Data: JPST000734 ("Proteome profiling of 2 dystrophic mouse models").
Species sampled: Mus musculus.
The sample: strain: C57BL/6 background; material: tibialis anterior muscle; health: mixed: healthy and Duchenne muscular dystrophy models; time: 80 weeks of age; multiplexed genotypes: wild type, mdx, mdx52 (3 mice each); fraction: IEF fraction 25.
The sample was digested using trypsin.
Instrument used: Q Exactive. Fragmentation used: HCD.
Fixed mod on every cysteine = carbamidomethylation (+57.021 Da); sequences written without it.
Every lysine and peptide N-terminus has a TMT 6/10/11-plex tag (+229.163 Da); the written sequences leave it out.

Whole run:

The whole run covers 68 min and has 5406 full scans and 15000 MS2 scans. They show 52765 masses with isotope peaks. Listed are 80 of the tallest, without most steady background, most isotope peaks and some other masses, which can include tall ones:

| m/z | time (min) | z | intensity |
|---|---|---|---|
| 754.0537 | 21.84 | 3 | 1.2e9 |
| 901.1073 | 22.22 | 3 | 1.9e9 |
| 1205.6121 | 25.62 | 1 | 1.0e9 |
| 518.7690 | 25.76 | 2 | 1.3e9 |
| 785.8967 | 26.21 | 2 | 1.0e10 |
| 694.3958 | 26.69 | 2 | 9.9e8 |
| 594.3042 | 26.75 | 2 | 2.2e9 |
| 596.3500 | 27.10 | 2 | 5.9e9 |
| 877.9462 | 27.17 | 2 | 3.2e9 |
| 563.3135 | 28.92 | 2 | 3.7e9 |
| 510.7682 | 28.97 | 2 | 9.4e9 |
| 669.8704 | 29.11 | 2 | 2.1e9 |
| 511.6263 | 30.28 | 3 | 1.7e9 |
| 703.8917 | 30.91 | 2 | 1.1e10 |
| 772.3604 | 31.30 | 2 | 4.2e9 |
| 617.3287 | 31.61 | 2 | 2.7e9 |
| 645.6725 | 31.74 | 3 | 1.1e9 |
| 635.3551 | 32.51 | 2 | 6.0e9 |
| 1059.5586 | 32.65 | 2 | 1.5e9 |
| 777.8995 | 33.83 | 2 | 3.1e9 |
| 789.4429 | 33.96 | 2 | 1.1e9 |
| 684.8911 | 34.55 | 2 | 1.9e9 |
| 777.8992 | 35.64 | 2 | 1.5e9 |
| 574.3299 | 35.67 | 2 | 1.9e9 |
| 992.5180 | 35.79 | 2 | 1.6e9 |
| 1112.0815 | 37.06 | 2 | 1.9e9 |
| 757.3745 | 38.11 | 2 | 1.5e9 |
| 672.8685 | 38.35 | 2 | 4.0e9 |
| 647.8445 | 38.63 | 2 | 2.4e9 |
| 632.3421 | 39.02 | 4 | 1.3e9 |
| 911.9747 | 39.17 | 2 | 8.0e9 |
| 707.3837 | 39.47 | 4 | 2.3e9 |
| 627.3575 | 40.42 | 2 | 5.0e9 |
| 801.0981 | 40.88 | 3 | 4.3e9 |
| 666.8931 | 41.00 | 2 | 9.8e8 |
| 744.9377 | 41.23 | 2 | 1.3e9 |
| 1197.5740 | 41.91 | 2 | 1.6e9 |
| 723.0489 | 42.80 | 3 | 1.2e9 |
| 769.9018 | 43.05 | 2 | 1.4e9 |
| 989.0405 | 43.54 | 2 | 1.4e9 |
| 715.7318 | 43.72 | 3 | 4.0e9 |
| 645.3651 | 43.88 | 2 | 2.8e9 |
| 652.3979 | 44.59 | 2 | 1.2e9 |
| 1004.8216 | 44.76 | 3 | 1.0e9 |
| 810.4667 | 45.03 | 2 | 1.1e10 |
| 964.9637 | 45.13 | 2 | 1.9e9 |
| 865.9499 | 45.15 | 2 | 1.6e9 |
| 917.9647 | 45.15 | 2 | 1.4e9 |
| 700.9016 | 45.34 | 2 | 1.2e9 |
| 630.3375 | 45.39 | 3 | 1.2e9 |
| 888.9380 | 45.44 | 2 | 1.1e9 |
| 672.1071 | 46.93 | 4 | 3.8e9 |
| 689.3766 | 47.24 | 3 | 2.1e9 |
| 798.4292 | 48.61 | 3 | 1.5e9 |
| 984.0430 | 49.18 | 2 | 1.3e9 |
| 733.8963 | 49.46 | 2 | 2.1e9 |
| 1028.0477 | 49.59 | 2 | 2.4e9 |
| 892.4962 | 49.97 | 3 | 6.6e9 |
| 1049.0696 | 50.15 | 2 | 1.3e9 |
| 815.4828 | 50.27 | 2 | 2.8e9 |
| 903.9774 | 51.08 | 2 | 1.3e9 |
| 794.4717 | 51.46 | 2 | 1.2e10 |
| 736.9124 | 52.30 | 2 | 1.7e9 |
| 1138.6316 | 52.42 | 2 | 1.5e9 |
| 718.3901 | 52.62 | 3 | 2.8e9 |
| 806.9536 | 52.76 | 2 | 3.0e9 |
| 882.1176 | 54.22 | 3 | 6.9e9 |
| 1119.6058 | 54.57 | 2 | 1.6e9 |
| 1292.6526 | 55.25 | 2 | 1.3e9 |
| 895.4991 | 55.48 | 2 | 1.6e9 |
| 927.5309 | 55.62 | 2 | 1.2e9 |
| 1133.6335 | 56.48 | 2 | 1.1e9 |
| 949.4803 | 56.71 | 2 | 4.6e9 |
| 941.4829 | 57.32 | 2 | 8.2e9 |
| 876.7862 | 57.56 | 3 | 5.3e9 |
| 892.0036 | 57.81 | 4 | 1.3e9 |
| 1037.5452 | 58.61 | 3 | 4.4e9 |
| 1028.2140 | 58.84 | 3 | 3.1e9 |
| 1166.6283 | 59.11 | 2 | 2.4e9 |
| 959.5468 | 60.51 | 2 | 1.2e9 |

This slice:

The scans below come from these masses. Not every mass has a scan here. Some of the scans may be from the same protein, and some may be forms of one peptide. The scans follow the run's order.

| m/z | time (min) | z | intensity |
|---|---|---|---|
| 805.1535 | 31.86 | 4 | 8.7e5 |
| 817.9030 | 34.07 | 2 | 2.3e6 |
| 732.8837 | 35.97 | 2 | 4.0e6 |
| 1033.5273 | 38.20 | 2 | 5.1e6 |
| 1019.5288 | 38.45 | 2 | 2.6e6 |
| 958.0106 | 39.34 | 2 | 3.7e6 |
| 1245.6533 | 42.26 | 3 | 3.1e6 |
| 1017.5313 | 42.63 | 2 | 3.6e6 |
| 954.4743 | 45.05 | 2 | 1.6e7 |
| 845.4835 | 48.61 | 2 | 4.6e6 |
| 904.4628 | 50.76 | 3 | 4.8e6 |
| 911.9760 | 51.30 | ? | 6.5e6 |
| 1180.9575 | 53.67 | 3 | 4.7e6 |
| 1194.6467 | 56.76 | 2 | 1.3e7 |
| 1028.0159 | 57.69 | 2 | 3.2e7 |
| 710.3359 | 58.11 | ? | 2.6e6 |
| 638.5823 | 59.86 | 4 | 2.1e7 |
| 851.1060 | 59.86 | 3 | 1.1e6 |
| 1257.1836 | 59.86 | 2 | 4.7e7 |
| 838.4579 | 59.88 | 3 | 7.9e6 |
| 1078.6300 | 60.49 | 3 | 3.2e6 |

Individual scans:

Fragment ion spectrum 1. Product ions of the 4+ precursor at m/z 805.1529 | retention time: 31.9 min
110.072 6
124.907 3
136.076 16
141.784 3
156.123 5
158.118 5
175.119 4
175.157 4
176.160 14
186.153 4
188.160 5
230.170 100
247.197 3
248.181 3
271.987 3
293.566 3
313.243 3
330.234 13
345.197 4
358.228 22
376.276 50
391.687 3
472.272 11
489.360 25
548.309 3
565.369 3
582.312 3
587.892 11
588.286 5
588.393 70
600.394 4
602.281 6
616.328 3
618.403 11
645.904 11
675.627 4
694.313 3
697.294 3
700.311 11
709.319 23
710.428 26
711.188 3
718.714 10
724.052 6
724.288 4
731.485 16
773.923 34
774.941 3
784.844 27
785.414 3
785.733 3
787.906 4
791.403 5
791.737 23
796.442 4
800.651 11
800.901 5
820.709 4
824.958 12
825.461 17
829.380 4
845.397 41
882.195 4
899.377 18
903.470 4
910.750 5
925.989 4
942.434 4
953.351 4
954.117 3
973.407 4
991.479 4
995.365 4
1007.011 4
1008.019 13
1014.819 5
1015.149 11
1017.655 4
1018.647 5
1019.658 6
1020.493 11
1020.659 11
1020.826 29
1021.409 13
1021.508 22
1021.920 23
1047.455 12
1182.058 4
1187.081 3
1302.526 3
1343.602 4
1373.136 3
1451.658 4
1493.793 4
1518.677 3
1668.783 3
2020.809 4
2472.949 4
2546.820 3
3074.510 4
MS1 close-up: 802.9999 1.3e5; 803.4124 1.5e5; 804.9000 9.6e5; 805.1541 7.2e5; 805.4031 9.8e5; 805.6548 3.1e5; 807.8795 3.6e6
Possible sequences:
1) QNGSNDSDRYSDNDEDSKIELK as its M+1 isotope 99%
Interpreted peaks: 230.17 = whole tag | 588.39 = y6(2+) | 376.28 = y1 | 845.40 = b6 | 784.84 = b12(2+) | 710.43 = y8(2+) | 489.36 = y2 | 791.74 = y16(3+) isotope | 358.23 = b1 | 899.38 = b14(2+) | 825.46 = y10(2+) isotope | 136.08 = imm. Y | 731.49 = y4 | 1021.41 = b16(2+) | 330.23 = a1 | 824.96 = y10(2+) | 1047.46 = b8 | 618.40 = y3 | 800.65 = precursor-NH3(4+) | 472.27 = b2 | 645.90 = y7(2+) | 724.05 = y14(3+) | 602.28 = b9(2+) | 791.40 = y16(3+) | 800.90 = precursor-NH3(4+) isotope | 925.99 = y12(2+) | 600.39 = y3-H2O | 829.38 = b18(3+) | 616.33 = b4

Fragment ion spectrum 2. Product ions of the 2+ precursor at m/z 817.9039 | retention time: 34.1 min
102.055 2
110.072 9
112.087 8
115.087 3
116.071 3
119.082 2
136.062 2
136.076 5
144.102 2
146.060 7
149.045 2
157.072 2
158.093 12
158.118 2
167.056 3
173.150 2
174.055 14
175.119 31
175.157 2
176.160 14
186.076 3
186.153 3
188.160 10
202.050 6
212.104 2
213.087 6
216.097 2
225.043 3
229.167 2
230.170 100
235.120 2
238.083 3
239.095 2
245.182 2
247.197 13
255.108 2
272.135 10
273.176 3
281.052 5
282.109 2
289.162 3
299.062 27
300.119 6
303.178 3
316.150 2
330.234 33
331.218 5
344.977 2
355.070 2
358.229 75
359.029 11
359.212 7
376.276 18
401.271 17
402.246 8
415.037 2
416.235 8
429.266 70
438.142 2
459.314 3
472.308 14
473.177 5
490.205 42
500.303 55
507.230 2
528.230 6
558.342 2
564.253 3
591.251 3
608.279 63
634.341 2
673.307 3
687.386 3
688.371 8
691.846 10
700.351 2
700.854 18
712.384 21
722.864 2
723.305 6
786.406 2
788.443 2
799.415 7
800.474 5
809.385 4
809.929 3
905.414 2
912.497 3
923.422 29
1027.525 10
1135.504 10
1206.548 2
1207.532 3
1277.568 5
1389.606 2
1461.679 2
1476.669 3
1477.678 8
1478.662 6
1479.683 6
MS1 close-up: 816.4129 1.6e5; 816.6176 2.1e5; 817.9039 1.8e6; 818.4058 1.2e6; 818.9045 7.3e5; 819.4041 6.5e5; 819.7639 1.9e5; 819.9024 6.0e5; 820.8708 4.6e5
Possible sequences:
1) QAAPDSLDTW(diox)NR 90%
Interpreted peaks: 230.17 = whole tag | 358.23 = b1 | 429.27 = b2 | 608.28 = y4 | 500.30 = b3 | 490.21 = y3-NH3 | 330.23 = a1 | 175.12 = y1 | 923.42 = y7 | 712.38 = b5 | 401.27 = a2 | 472.31 = a3 | 158.09 = y1-NH3 | 272.14 = y2-NH3 | 1135.50 = y9 | 1027.53 = b8 | 112.09 = imm. R-NH3 | 799.42 = b6 | 723.31 = y5 | 213.09 = int(PD) | 300.12 = int(PDS) | 528.23 = int(PDSLD) | 1277.57 = y11 | 809.39 = precursor-NH3(2+) | 591.25 = y4-NH3 | 912.50 = b7 | 289.16 = y2 | 507.23 = y3 | 316.15 = int(DSL) | 905.41 = y7-H2O | 1206.55 = y10 | 282.11 = int(PDS-H2O)

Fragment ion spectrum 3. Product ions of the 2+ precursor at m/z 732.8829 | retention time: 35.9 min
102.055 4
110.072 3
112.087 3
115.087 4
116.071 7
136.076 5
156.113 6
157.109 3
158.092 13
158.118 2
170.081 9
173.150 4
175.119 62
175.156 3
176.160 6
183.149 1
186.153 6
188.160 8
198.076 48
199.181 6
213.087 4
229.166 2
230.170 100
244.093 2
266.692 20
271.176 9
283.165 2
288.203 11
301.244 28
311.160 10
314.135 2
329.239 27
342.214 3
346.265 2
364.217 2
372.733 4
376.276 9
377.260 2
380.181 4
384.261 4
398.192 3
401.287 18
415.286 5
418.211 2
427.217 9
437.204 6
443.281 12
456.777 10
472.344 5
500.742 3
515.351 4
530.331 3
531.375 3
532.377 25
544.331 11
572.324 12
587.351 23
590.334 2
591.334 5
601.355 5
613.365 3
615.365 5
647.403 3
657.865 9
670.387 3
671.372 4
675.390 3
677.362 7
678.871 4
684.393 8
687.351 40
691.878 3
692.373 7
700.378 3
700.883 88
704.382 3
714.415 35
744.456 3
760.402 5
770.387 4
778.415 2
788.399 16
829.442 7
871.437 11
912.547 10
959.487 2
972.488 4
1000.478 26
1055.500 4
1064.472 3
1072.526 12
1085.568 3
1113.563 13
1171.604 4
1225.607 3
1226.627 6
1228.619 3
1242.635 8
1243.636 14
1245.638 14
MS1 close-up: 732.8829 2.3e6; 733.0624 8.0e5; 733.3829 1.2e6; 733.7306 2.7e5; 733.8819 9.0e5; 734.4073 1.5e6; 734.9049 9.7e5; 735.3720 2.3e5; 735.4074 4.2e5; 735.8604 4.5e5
Possible sequences:
1) VNEDTM(ox)ELIR 99%
Interpreted peaks: 230.17 = whole tag | 700.88 = precursor-CH4SO(2+) | 175.12 = y1 | 687.35 = b4 | 714.42 = y6-CH4SO | 301.24 = a1 | 329.24 = b1 | 1000.48 = b7-CH4SO | 401.29 = y3 | 788.40 = b5 | 158.09 = y1-NH3 | 1113.56 = b8-CH4SO | 443.28 = b2 | 1072.53 = y9-CH4SO | 572.32 = b3 | 544.33 = a3 | 288.20 = y2 | 871.44 = b6-CH4SO | 271.18 = y2-NH3 | 677.36 = y5 | 829.44 = y7-CH4SO | 415.29 = a2 | 760.40 = y6-H2O | 102.06 = imm. E | 770.39 = b5-H2O | 384.26 = y3-NH3 | 530.33 = y4 | 613.37 = y5-CH4SO | 1064.47 = b7 | 157.11 = y1-H2O | 112.09 = imm. R-NH3 | 778.42 = y6

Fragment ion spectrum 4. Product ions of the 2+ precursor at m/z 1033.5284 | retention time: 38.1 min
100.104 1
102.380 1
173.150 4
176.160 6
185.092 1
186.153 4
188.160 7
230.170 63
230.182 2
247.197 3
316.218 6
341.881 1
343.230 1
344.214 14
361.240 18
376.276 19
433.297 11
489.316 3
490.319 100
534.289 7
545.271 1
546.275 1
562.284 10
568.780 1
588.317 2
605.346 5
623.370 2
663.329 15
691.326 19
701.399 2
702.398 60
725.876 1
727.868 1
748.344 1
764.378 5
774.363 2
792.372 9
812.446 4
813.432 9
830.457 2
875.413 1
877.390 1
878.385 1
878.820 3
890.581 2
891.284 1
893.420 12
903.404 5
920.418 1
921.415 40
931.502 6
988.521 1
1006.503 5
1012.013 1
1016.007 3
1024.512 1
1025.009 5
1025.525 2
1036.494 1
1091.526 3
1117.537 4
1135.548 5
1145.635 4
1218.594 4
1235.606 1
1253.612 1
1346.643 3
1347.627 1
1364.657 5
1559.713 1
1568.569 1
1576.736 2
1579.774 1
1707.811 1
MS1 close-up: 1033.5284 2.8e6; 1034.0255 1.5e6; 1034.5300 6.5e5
Possible sequences:
1) NW(diox)ETEITTQPDGGK 90%
Interpreted peaks: 490.32 = y3 | 230.17 = whole tag | 702.40 = y5 | 921.42 = b5 | 376.28 = y1 | 691.33 = b3 | 663.33 = a3 | 344.21 = b1 | 893.42 = a5 | 433.30 = y2 | 562.28 = b2 | 792.37 = b4 | 813.43 = y6-NH3 | 534.29 = a2 | 316.22 = a1 | 931.50 = y7 | 1364.66 = b9 | 764.38 = a4 | 605.35 = y4 | 1135.55 = b7 | 1025.01 = precursor-NH3(2+) | 903.40 = b5-H2O | 1145.64 = y9 | 812.45 = y6-H2O | 1117.54 = b7-H2O | 1218.59 = b8-H2O | 1346.64 = b9-H2O | 588.32 = y4-NH3 | 1576.74 = b11 | 830.46 = y6 | 774.36 = b4-H2O | 1347.63 = b9-NH3 | 1559.71 = b11-NH3 | 1024.51 = precursor-H2O(2+)

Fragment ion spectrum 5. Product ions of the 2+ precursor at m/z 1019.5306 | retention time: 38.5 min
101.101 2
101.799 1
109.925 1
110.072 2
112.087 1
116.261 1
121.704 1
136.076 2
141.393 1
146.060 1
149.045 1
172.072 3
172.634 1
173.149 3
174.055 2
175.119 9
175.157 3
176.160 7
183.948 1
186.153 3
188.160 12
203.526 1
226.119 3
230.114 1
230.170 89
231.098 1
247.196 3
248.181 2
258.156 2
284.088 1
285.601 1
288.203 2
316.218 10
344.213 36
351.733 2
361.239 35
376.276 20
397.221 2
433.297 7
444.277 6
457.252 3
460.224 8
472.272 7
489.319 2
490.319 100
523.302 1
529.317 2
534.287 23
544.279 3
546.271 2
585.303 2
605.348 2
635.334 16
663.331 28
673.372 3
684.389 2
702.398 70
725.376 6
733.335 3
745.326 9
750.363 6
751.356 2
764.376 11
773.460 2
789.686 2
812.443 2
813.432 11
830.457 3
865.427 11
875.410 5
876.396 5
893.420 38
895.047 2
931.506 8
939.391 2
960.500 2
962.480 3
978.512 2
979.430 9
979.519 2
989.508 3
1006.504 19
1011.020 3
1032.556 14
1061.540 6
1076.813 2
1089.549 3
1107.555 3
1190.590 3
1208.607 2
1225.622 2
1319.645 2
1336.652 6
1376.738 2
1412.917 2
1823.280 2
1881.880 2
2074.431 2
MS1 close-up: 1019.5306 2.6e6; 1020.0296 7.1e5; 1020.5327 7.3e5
Against scan 4, this peptide measures about 28.00 Da lighter. The peaks in common include that scan's b1, y1, y2, y3, y4, y5, y6 and y7. Moved by the same mass: scan 4's b2 to 534.29, b3 to 663.33, b4 to 764.38, b5 to 893.42, b7 to 1107.56.
Possible sequences:
1) NW(kyn)ETEITTQPDGGK 90%
Interpreted peaks: 490.32 = y3 | 230.17 = whole tag | 702.40 = y5 | 893.42 = b5 | 344.21 = b1 | 663.33 = b3 | 534.29 = b2 | 376.28 = y1 | 1006.50 = b6 | 635.33 = a3 | 1032.56 = y8 | 764.38 = b4 | 813.43 = y6-NH3 | 865.43 = a5 | 316.22 = a1 | 931.51 = y7 | 433.30 = y2 | 1336.65 = b9 | 876.40 = b5-NH3 | 875.41 = b5-H2O | 830.46 = y6 | 1107.56 = b7 | 1011.02 = precursor-NH3(2+) | 457.25 = y7-H2O(2+) | 226.12 = int(QP) | 1190.59 = b8-H2O | 1089.55 = b7-H2O | 812.44 = y6-H2O | 1208.61 = b8 | 684.39 = y5-H2O | 978.51 = a6 | 605.35 = y4 | 230.11 = int(TQ) | 231.10 = int(ET)

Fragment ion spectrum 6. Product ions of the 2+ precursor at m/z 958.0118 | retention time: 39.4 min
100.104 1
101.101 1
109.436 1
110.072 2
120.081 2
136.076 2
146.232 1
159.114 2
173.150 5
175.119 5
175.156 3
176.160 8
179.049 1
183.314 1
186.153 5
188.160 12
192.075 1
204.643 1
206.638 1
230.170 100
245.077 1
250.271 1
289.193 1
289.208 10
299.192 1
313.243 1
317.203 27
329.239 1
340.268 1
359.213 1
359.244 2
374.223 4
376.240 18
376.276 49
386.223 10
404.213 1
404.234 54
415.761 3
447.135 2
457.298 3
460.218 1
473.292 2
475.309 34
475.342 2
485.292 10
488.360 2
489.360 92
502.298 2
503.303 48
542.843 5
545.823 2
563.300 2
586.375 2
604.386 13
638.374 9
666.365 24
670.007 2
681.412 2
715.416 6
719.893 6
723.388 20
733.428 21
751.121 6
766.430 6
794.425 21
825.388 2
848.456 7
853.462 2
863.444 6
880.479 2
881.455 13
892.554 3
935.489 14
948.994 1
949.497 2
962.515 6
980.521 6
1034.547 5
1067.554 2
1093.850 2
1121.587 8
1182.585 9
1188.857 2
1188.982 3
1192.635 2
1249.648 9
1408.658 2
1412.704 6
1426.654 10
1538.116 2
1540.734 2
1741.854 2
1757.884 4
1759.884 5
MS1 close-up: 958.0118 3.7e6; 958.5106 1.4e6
Possible sequences:
1) SSVYGASVSDEDLK 99%
Interpreted peaks: 230.17 = whole tag | 489.36 = y2 | 404.23 = b2 | 376.28 = y1 | 503.30 = b3 | 475.31 = a3 | 317.20 = b1 | 666.37 = b4 | 794.43 = b6 | 733.43 = y4 | 723.39 = b5 | 376.24 = a2 | 935.49 = y6 | 881.46 = b7 | 604.39 = y3 | 289.21 = a1 | 1426.65 = b12 | 485.29 = b3-H2O | 386.22 = b2-H2O | 1182.59 = b10 | 638.37 = a4 | 1249.65 = y10 | 1121.59 = y8 | 848.46 = y5 | 1412.70 = y11 | 863.44 = b7-H2O | 766.43 = a6 | 980.52 = b8 | 962.52 = b8-H2O | 715.42 = y4-H2O | 136.08 = imm. Y | 853.46 = a7 | 447.14 = int(SDED) | 949.50 = precursor-NH3(2+) | 1067.55 = b9 | 1192.64 = y9 | 586.38 = y3-H2O | 245.08 = int(DE) | 948.99 = precursor-H2O(2+)

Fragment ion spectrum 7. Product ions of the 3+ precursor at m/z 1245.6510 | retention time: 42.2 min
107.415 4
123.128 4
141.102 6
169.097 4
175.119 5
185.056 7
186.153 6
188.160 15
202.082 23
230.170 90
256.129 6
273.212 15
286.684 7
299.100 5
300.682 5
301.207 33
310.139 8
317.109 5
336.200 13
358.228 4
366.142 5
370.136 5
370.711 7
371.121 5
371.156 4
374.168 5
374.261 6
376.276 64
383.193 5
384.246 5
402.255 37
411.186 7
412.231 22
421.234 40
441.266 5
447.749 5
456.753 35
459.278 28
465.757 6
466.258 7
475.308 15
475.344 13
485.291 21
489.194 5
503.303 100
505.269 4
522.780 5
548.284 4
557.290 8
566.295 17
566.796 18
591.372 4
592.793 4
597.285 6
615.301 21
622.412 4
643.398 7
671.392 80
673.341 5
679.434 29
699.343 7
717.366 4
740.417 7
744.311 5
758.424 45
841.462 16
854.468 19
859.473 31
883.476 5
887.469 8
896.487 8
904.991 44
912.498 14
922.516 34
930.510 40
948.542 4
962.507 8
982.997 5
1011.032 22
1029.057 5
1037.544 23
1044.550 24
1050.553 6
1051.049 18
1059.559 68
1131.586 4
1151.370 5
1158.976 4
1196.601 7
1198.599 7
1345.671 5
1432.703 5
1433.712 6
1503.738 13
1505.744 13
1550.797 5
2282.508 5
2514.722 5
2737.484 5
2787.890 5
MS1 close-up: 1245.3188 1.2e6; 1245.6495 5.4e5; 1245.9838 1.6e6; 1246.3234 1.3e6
Possible sequences:
1) ATTPASTANSDVSAIPPDTPSKEDNEGFVK as its M+1 isotope 99%
Interpreted peaks: 503.30 = b3 | 230.17 = whole tag | 671.39 = b5 | 1059.56 = y15(2+) | 376.28 = y1 | 758.42 = b6 | 904.99 = y12(2+) | 930.51 = b8 | 402.26 = b2 | 922.52 = y6 | 301.21 = b1 | 859.47 = b7 | 679.43 = y4 | 1044.55 = b9 | 202.08 = int(NS) | 1037.54 = y7 | 1011.03 = y14(2+) | 485.29 = b3-H2O | 854.47 = y11(2+) | 1051.05 = y15-NH3(2+) | 841.46 = b7-H2O | 273.21 = a1 | 475.31 = a3 | 912.50 = b8-H2O | 1503.74 = b14 | 475.34 = y2 | 310.14 = int(PPD) | 896.49 = y12-NH3(2+) | 962.51 = y13(2+) | 740.42 = b6-H2O | 643.40 = a5 | 411.19 = int(PPDT) | 1050.55 = y15-H2O(2+) | 141.10 = int(PA-CO) | 1433.71 = b13 isotope | 374.26 = a2 | 256.13 = int(PAS) | 317.11 = int(NSD) | 299.10 = int(NSD-H2O) | 1345.67 = b12 | 1432.70 = b13 | 384.25 = b2-H2O | 374.17 = int(STAN) | 1131.59 = b10 | 622.41 = y3 | 169.10 = int(PA)

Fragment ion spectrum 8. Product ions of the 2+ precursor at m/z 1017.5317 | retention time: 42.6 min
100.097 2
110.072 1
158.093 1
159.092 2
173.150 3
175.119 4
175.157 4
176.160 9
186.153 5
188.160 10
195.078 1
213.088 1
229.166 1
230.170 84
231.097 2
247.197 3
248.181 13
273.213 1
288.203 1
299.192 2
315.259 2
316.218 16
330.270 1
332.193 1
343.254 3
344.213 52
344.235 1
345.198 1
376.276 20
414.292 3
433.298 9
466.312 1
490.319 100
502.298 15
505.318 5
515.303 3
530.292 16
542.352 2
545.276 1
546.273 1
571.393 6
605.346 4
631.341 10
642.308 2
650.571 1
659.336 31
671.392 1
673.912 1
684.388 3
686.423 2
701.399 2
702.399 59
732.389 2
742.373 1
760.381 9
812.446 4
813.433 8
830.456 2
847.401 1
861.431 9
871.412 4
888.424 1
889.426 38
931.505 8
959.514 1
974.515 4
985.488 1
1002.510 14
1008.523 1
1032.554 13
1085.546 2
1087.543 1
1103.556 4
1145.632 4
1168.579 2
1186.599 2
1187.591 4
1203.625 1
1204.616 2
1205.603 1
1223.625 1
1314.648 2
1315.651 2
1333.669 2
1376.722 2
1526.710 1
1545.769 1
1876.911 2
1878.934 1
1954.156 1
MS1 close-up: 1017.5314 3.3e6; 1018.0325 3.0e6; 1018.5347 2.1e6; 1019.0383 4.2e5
Compared with scan 5, this peptide measures about 4.00 Da lighter. Shared peaks include scan 5's y1, y2, y3, y4, y5, y6, y7 and y8. Shifted by that mass: scan 5's b2 to 530.29, b3 to 659.34, b4 to 760.38, b5 to 889.43, b6 to 1002.51.
Possible sequences:
1) NWETEITTQPDGGK 99%
Interpreted peaks: 490.32 = y3 | 230.17 = whole tag | 702.40 = y5 | 344.21 = b1 | 889.43 = b5 | 659.34 = b3 | 376.28 = y1 | 316.22 = a1 | 530.29 = b2 | 502.30 = a2 | 1002.51 = b6 | 1032.55 = y8 | 631.34 = a3 | 433.30 = y2 | 861.43 = a5 | 760.38 = b4 | 813.43 = y6-NH3 | 931.51 = y7 | 812.45 = y6-H2O | 1103.56 = b7 | 871.41 = b5-H2O | 605.35 = y4 | 974.52 = a6 | 1145.63 = y9 | 684.39 = y5-H2O | 1085.55 = b7-H2O | 642.31 = b3-NH3 | 1186.60 = b8-H2O | 1315.65 = b9-H2O isotope | 231.10 = int(ET) | 830.46 = y6 | 159.09 = imm. W | 1204.62 = b8 | 732.39 = a4 | 1314.65 = b9-H2O | 1008.52 = precursor-H2O(2+) | 213.09 = int(PD) | 985.49 = b6-NH3 | 742.37 = b4-H2O

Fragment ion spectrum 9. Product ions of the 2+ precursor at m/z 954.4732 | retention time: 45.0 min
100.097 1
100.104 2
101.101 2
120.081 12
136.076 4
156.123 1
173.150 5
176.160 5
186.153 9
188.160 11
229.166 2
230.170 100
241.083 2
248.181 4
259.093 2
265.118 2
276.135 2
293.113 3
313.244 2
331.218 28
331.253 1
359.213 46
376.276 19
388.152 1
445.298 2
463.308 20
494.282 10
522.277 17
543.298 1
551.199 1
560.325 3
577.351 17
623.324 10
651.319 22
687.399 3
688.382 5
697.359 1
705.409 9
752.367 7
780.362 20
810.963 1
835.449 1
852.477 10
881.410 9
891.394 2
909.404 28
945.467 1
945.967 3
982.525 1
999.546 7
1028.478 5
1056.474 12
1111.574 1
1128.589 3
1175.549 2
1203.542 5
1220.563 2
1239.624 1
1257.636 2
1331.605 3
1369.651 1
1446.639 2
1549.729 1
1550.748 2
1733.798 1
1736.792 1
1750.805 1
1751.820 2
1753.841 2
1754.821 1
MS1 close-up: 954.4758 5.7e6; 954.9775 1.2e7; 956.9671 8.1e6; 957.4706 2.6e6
Possible sequences:
1) EYEEEFFQNSK 99%
Interpreted peaks: 230.17 = whole tag | 359.21 = b1 | 331.22 = a1 | 909.40 = b5 | 651.32 = b3 | 463.31 = y2 | 780.36 = b4 | 376.28 = y1 | 522.28 = b2 | 577.35 = y3 | 1056.47 = b6 | 120.08 = imm. F | 494.28 = a2 | 623.32 = a3 | 852.48 = y5 | 705.41 = y4 | 881.41 = a5 | 752.37 = a4 | 999.55 = y6 | 688.38 = y4-NH3 | 1028.48 = a6 | 1203.54 = b7 | 136.08 = imm. Y | 945.97 = precursor-NH3(2+) | 1128.59 = y7 | 560.33 = y3-NH3 | 1331.61 = b8 | 293.11 = int(YE) | 687.40 = y4-H2O | 259.09 = int(EE) | 1257.64 = y8 | 445.30 = y2-H2O | 1175.55 = a7 | 241.08 = int(EE-H2O) | 276.14 = int(FQ) | 265.12 = int(YE-CO) | 891.39 = b5-H2O | 945.47 = precursor-H2O(2+) | 1549.73 = y10 | 551.20 = int(YEEE) | 835.45 = y5-NH3 | 1239.62 = y8-H2O | 1369.65 = y9-NH3 | 982.53 = y6-NH3

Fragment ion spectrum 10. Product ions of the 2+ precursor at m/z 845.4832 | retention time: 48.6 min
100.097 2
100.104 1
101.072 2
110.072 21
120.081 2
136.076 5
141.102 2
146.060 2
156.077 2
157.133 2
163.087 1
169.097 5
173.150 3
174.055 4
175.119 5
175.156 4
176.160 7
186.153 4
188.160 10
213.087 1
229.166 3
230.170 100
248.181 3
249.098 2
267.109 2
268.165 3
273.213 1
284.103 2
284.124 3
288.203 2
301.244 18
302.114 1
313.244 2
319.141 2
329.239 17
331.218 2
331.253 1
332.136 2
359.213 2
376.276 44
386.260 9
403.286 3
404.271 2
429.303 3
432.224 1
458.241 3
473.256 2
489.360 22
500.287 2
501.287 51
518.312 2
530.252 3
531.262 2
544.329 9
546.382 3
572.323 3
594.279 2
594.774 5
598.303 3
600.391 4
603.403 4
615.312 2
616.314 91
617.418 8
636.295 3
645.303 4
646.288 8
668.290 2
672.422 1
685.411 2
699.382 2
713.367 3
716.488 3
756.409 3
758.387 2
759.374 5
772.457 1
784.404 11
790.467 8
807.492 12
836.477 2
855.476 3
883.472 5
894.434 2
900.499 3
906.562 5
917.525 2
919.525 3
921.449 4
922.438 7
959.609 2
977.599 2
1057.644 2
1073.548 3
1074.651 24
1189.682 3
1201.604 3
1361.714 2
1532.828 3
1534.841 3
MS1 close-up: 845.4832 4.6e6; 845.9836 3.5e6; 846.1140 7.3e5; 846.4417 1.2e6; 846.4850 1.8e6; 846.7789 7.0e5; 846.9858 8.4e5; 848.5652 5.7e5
Possible sequences:
1) VGDDPAVW(kyn)QLK 90%
Interpreted peaks: 230.17 = whole tag | 616.31 = b4 | 501.29 = b3 | 376.28 = y1 | 1074.65 = y7 | 489.36 = y2 | 301.24 = a1 | 329.24 = b1 | 807.49 = y4 | 784.40 = b6 | 386.26 = b2 | 617.42 = y3 | 790.47 = y4-NH3 | 883.47 = b7 | 169.10 = int(PA) | 906.56 = y5 | 600.39 = y3-NH3 | 598.30 = b4-H2O | 855.48 = a7 | 756.41 = a6 | 713.37 = b5 | 268.17 = int(PAV) | 1189.68 = y8 | 1073.55 = b8 | 1201.60 = b9 | 284.12 = int(DPA) | 458.24 = int(PAVW(kyn)) | 836.48 = precursor-H2O(2+) | 699.38 = int(PAVW(kyn)QL) | 101.07 = imm. Q | 141.10 = int(PA-CO) | 977.60 = y6 | 319.14 = int(W(kyn)Q) | 432.22 = int(W(kyn)QL) | 213.09 = int(DP)

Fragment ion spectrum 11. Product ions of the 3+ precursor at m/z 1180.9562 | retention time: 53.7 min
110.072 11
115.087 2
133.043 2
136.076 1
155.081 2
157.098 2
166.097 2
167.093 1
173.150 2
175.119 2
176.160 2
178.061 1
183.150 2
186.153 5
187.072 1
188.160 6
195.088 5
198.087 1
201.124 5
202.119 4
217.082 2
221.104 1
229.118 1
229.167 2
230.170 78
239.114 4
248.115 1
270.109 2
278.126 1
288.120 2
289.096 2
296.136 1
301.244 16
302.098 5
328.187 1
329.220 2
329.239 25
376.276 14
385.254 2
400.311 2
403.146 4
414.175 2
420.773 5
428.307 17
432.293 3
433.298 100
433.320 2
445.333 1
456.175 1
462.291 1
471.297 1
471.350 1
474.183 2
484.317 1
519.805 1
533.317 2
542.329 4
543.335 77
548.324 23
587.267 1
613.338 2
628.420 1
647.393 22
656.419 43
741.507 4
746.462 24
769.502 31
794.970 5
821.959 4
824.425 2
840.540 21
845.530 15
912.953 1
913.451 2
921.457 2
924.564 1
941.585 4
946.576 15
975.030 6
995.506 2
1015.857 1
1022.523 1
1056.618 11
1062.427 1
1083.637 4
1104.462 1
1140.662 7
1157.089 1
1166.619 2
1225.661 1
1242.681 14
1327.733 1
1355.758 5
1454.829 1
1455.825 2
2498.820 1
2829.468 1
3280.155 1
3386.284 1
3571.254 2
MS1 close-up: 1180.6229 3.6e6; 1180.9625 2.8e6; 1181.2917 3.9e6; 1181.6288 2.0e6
Possible sequences:
1) VVDLLATDADIVSRCQ(deam)GGNNAGHTVVVDGK as its M+1 isotope 50%
2) VVDLLATDADIVSRCQGGN(deam)NAGHTVVVDGK as its M+1 isotope 15%
3) VVDLLATDADIVSRCQGGNN(deam)AGHTVVVDGK as its M+1 isotope 10%
4) VVDLLATDADIVSRCQGGNNAGHTVVVDGK as its M+2 isotope 10%
The 1 Da shift has two readings: isotope or deamidation.
Interpreted peaks for the first candidate: 433.30 = y2 | 230.17 = whole tag | 543.34 = b3 | 656.42 = b4 | 769.50 = b5 | 329.24 = b1 | 746.46 = y5 | 548.32 = y3 | 647.39 = y4 | 840.54 = b6 | 428.31 = b2 | 301.24 = a1 | 946.58 = y7 | 845.53 = y6 | 376.28 = y1 | 1242.68 = b10 | 110.07 = imm. H | 1056.62 = b8 | 1140.66 = y9 | 1355.76 = b11 | 201.12 = int(TV) | 195.09 = int(GH) | 302.10 = int(DAD) | 1083.64 = y8 | 941.59 = b7 | 741.51 = a5 | 403.15 = int(TDAD) | 239.11 = int(HT) | 533.32 = y8-H2O(2+) | 217.08 = int(TD) | 913.45 = y16-H2O(2+) isotope | 400.31 = a2 | 1455.83 = b12 isotope | 288.12 = int(ATD) | 270.11 = int(ATD-H2O) | 133.04 = imm. C(cam) | 167.09 = int(GH-CO) | 912.95 = y16-H2O(2+) | 296.14 = int(GHT) | 628.42 = a4 | 187.07 = int(DA) | 1454.83 = b12 | 221.10 = int(HT-H2O) | 229.12 = int(DL) | 328.19 = int(VDL) | 278.13 = int(GHT-H2O)

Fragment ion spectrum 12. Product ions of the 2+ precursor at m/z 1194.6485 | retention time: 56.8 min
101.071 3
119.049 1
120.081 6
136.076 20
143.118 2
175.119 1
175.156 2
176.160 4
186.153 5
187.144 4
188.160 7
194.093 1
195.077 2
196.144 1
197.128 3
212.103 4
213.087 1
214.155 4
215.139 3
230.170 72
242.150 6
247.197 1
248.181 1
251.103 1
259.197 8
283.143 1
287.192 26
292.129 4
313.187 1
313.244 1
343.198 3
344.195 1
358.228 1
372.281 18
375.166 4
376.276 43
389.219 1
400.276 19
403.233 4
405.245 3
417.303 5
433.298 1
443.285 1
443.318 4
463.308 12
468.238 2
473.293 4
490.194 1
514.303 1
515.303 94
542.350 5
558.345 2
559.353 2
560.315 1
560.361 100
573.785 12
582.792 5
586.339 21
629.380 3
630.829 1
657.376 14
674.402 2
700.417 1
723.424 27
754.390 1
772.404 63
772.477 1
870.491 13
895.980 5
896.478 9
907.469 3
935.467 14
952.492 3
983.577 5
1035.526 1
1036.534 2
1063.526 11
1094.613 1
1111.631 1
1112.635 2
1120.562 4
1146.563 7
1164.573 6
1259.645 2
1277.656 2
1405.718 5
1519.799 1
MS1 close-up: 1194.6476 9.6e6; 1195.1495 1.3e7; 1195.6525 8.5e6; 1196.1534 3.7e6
Possible sequences:
1) GIDAADYQTIQIFYPSK 99%
Interpreted peaks: 560.36 = y3 | 515.30 = b3 | 230.17 = whole tag | 772.40 = b6 | 376.28 = y1 | 723.42 = y4 | 287.19 = b1 | 586.34 = b4 | 136.08 = imm. Y | 400.28 = b2 | 372.28 = a2 | 935.47 = b7 | 657.38 = b5 | 870.49 = y5 | 463.31 = y2 | 1063.53 = b8 | 259.20 = a1 | 1146.56 = b9-H2O | 1164.57 = b9 | 242.15 = int(IQ) | 120.08 = imm. F | 983.58 = y6 | 542.35 = y3-H2O | 1405.72 = b11 | 187.14 = int(TI-CO) | 214.16 = int(IQ-CO) | 292.13 = int(YQ) | 215.14 = int(TI) | 343.20 = int(QTI) | 101.07 = imm. Q | 629.38 = a5 | 907.47 = a7 | 197.13 = int(TI-H2O) | 1277.66 = b10 | 1259.65 = b10-H2O | 558.35 = a4 | 1094.61 = y7-NH3 | 1111.63 = y7 | 1035.53 = a8 | 389.22 = int(QIF) | 754.39 = b6-H2O

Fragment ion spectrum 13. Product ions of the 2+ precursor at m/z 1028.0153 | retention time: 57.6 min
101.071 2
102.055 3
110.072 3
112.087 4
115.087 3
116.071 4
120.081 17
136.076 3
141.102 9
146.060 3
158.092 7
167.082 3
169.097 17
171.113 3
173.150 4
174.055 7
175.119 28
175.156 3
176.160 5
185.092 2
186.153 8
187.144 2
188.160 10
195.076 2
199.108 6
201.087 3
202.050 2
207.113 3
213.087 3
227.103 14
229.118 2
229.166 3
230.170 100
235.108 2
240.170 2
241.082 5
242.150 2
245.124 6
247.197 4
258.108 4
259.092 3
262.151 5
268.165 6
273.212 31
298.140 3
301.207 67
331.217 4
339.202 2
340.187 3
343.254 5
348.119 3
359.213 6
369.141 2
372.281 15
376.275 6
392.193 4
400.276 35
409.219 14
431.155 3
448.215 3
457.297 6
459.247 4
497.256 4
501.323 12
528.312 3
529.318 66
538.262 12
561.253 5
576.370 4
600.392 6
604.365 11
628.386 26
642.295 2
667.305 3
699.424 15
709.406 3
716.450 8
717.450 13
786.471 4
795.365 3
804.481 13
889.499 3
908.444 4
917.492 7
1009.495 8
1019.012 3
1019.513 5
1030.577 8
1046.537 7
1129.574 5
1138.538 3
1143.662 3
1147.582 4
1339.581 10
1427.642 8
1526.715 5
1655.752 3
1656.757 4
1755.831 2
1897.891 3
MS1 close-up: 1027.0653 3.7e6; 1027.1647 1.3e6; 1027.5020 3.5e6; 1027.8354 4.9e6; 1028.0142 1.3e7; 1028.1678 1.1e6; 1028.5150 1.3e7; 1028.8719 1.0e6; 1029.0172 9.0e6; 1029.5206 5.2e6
Possible sequences:
1) AVEVAW(diox)ETLQEEFSR 90%
Interpreted peaks: 230.17 = whole tag | 301.21 = b1 | 529.32 = b3 | 400.28 = b2 | 273.21 = a1 | 175.12 = y1 | 628.39 = b4 | 120.08 = imm. F | 372.28 = a2 | 699.42 = b5 | 409.22 = y3 | 501.32 = a3 | 538.26 = y4 | 1339.58 = y10-NH3 | 1009.50 = y8 | 1427.64 = y11 | 158.09 = y1-NH3 | 917.49 = b6 | 1046.54 = b7 | 245.12 = y2-NH3 | 600.39 = a4 | 561.25 = y9-NH3(2+) | 262.15 = y2 | 1019.51 = precursor-H2O(2+) isotope | 1129.57 = b8-H2O | 241.08 = int(EE-H2O) | 1526.72 = y12 | 908.44 = y7 | 1147.58 = b8 | 258.11 = int(QE) | 392.19 = y3-NH3 | 1656.76 = y13 isotope | 112.09 = imm. R-NH3 | 667.31 = y5 | 1655.75 = y13 | 348.12 = int(W(diox)E) | 102.06 = imm. E | 889.50 = a6 | 1019.01 = precursor-H2O(2+) | 1138.54 = y9 | 171.11 = int(VA) | 207.11 = int(FS-CO) | 259.09 = int(EE) | 795.37 = y6 | 242.15 = int(LQ) | 235.11 = int(FS) | 229.12 = int(VE) | 101.07 = imm. Q

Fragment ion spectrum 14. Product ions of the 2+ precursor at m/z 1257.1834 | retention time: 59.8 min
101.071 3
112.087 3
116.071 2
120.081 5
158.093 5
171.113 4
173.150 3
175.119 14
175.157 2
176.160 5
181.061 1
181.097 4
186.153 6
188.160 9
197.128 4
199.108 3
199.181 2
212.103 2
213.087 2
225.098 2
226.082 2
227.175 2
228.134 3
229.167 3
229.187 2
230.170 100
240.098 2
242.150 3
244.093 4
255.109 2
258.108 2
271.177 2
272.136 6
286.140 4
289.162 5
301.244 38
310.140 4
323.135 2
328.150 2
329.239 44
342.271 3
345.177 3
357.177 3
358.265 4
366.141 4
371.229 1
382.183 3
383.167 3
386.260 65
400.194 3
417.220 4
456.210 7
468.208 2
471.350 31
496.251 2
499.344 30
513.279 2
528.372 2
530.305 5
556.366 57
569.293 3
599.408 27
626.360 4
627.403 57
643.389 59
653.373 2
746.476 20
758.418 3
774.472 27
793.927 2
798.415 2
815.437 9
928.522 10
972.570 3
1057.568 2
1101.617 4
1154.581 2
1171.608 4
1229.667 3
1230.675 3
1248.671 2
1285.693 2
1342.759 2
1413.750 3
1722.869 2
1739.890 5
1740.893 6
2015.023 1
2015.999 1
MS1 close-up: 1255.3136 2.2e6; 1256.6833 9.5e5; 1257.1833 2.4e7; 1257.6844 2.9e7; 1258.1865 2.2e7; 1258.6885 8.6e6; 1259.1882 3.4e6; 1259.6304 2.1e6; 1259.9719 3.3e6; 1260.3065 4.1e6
Possible sequences:
1) VGIGAFPTEQINEIGDLLQNR 99%
Interpreted peaks: 230.17 = whole tag | 386.26 = b2 | 643.39 = y5 | 627.40 = b5 | 556.37 = b4 | 329.24 = b1 | 301.24 = a1 | 471.35 = a3 | 499.34 = b3 | 774.47 = b6 | 599.41 = a5 | 746.48 = a6 | 175.12 = y1 | 928.52 = y8 | 815.44 = y7 | 456.21 = int(PTEQ) | 272.14 = y2-NH3 | 1740.89 = y15 isotope | 1739.89 = y15 | 120.08 = imm. F | 158.09 = y1-NH3 | 530.31 = y4 | 289.16 = y2 | 286.14 = int(IGD) | 1171.61 = y10 | 171.11 = int(GI) | 417.22 = y3 | 626.36 = y5-NH3 | 244.09 = int(NE) | 358.27 = a2 | 310.14 = int(PTE-H2O) | 1101.62 = b9 | 181.10 = int(PT-H2O) | 199.11 = int(PT) | 400.19 = y3-NH3 | 242.15 = int(QI) | 1230.68 = b10 isotope | 758.42 = y6 | 1229.67 = b10 | 357.18 = int(INE) | 101.07 = imm. Q | 112.09 = imm. R-NH3 | 972.57 = b8 | 228.13 = int(IN) | 569.29 = int(PTEQI) | 226.08 = int(NE-H2O) | 1057.57 = y9 | 328.15 = int(PTE) | 258.11 = int(EQ) | 240.10 = int(EQ-H2O) | 1248.67 = precursor-NH3(2+) | 1154.58 = y10-NH3 | 199.18 = int(LL-CO) | 528.37 = a4 | 513.28 = y4-NH3 | 1722.87 = y15-NH3 | 227.18 = int(LL) | 798.42 = y7-NH3 | 1342.76 = b11 | 2015.02 = y18

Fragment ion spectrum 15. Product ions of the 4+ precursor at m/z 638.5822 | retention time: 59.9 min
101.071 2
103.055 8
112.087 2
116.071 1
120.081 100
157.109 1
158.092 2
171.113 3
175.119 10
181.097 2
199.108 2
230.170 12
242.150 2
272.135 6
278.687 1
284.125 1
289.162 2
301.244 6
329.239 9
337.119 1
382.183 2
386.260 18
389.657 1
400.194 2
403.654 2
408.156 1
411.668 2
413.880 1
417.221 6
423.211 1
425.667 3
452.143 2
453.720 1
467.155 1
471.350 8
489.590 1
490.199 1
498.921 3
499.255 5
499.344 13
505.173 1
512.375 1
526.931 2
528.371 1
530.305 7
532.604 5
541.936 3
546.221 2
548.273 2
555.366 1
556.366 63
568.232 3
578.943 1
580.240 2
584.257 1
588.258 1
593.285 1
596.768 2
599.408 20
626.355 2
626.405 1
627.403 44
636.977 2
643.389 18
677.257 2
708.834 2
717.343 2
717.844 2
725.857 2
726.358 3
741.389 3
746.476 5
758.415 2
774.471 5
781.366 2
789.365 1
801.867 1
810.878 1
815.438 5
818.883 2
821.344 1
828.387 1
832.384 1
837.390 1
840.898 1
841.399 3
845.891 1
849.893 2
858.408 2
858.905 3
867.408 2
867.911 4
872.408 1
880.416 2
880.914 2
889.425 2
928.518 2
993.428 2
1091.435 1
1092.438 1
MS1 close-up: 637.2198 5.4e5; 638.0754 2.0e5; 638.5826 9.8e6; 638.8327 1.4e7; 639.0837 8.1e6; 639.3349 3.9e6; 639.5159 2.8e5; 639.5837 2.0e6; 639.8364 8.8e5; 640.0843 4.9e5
Against scan 14, this peptide measures about 37.95 Da heavier. The peaks in common include that scan's y1, y2, y3, y4, y5, y6, y7 and y8.
Possible sequences:
1) VGIGAFPTEQINEIGDLLQNR plus a calcium ion in place of two protons (+37.947 Da), site not determined 90%
Interpreted peaks: 120.08 = imm. F | 556.37 = b4 | 627.40 = b5 | 599.41 = a5 | 643.39 = y5 | 386.26 = b2 | 499.34 = b3 | 230.17 = whole tag | 175.12 = y1 | 329.24 = b1 | 471.35 = a3 | 530.31 = y4 | 272.14 = y2-NH3 | 301.24 = a1 | 417.22 = y3 | 774.47 = b6 | 815.44 = y7 | 746.48 = a6 | 741.39 = y6-NH3 | 726.36 = y12(2+) isotope | 171.11 = int(GI) | 289.16 = y2 | 717.84 = y12-NH3(2+) isotope | 400.19 = y3-NH3 | 717.34 = y12-NH3(2+) | 928.52 = y8 | 452.14 = int(NE(ca)IG) | 158.09 = y1-NH3 | 880.91 = y15-NH3(2+) | 596.77 = y10-NH3(2+) | 112.09 = imm. R-NH3 | 101.07 = imm. Q | 781.37 = y13-H2O(2+) | 889.43 = y15(2+) | 725.86 = y12(2+) | 880.42 = y15-H2O(2+) | 199.11 = int(PT) | 242.15 = int(QI) | 758.42 = y6 | 181.10 = int(PT-H2O) | 840.90 = y14(2+) | 157.11 = y1-H2O | 528.37 = a4 | 832.38 = y14-NH3(2+)

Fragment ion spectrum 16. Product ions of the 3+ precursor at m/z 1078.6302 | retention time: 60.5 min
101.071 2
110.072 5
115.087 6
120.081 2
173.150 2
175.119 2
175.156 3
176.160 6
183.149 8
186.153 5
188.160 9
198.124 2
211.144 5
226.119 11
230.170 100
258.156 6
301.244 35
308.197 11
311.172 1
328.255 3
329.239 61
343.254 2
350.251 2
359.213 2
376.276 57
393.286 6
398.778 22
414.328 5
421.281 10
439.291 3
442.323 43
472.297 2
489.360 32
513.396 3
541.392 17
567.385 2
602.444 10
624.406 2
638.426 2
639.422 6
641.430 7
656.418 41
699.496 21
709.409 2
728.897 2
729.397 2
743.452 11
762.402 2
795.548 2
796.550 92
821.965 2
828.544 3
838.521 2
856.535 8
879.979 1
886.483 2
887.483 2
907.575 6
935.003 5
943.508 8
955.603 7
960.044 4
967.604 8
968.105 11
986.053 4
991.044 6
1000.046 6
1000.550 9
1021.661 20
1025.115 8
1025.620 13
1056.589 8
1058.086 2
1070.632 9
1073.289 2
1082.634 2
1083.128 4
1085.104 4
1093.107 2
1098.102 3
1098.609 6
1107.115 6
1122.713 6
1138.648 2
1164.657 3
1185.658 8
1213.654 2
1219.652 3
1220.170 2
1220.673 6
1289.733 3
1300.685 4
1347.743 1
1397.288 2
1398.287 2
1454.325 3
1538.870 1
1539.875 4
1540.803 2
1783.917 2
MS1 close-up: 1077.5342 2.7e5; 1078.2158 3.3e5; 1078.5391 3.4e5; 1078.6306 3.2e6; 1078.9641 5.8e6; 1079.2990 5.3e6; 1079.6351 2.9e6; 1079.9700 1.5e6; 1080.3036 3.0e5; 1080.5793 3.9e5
Possible sequences:
1) VLVDSLVDDDRTLQSLLTPQPPLLK 99%
Interpreted peaks: 230.17 = whole tag | 796.55 = y5 | 329.24 = b1 | 376.28 = y1 | 442.32 = b2 | 656.42 = b4 | 301.24 = a1 | 489.36 = y2 | 398.78 = y5(2+) | 699.50 = y4 | 1021.66 = y7 | 541.39 = b3 | 1025.62 = y16(2+) isotope | 968.11 = y15(2+) isotope | 308.20 = int(PPL) | 743.45 = b5 | 226.12 = int(PQ) | 421.28 = int(PPLL) | 602.44 = y3 | 1070.63 = b8 | 1000.55 = b16(2+) isotope | 967.60 = y15(2+) | 943.51 = b15(2+) | 1025.12 = y16(2+) | 1185.66 = b9 | 183.15 = int(PL-CO) | 1056.59 = b17(2+) | 856.54 = b6 | 955.60 = b7 | 1107.12 = b18(2+) | 1098.61 = b18-NH3(2+) | 1000.05 = b16(2+) | 258.16 = int(RT) | 1122.71 = y8 | 907.58 = y6-NH3 | 991.04 = b16-H2O(2+) | 211.14 = int(PL) | 414.33 = a2 | 935.00 = b15-NH3(2+) | 1300.69 = b10 | 1083.13 = y17(2+) isotope | 513.40 = a3 | 1289.73 = y21(2+) | 1098.10 = b18-H2O(2+) | 828.54 = a6 | 198.12 = int(PQ-CO) | 1082.63 = y17(2+) | 838.52 = b6-H2O | 350.25 = y4(2+) | 729.40 = b11(2+) isotope | 1540.80 = b12-NH3 | 728.90 = b11(2+) | 101.07 = imm. Q

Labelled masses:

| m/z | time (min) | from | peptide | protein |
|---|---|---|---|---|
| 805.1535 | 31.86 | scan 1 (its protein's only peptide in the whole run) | QNGSNDSDRYSDNDEDSKIELK as its M+1 isotope | Tmpo (rests on one peptide) |
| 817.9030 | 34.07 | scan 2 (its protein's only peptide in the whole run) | QAAPDSLDTW(diox)NR | Prune2 (rests on one peptide) |
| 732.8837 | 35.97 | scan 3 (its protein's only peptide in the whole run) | VNEDTM(ox)ELIR | Slc27a4 (rests on one peptide) |
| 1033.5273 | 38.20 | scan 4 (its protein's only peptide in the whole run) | NW(diox)ETEITTQPDGGK | Clec3b (rests on one peptide) |
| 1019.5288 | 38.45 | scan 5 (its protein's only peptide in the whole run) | NW(kyn)ETEITTQPDGGK | Clec3b (rests on one peptide) |
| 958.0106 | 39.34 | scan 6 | SSVYGASVSDEDLK | Chchd3 |
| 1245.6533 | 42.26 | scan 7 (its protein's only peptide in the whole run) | ATTPASTANSDVSAIPPDTPSKEDNEGFVK as its M+1 isotope | Spag9 (rests on one peptide) |
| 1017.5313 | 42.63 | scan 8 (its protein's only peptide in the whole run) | NWETEITTQPDGGK | Clec3b (rests on one peptide) |
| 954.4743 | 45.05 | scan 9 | EYEEEFFQNSK | Opa1 |
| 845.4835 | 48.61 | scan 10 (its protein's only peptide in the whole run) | VGDDPAVW(kyn)QLK | Tln1 (rests on one peptide) |
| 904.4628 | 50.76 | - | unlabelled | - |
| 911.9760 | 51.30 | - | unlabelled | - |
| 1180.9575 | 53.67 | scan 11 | VVDLLATDADIVSRCQ(deam)GGNNAGHTVVVDGK as its M+1 isotope (uncertain) | Adss1 |
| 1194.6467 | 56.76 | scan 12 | GIDAADYQTIQIFYPSK | Prep |
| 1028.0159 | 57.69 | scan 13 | AVEVAW(diox)ETLQEEFSR | Opa1 |
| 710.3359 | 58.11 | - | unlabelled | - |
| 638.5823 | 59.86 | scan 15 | VGIGAFPTEQINEIGDLLQNR and a calcium ion in place of two protons (+37.947 Da), position not fixed by the fragments | Adss1 |
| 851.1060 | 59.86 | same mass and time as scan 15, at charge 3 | VGIGAFPTEQINEIGDLLQNR, carrying a calcium ion in place of two protons (+37.947 Da) at an undetermined site | Adss1 |
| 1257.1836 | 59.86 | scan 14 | VGIGAFPTEQINEIGDLLQNR | Adss1 |
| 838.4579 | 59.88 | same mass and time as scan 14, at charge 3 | VGIGAFPTEQINEIGDLLQNR | Adss1 |
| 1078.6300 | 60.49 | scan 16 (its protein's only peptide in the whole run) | VLVDSLVDDDRTLQSLLTPQPPLLK | Nup205 (rests on one peptide) |

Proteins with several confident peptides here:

- Scans 9 and 13: 2 peptides of Dynamin-like GTPase OPA1, mitochondrial (Opa1, P58281). These scans cover residues 517-527 and 669-683 of its 960 residues.
- Scans 11, 14 and 15: 2 peptides of Adenylosuccinate synthetase isozyme 1 (Adss1, P28650). These scans cover residues 49-78 and 305-325 of its 457 residues.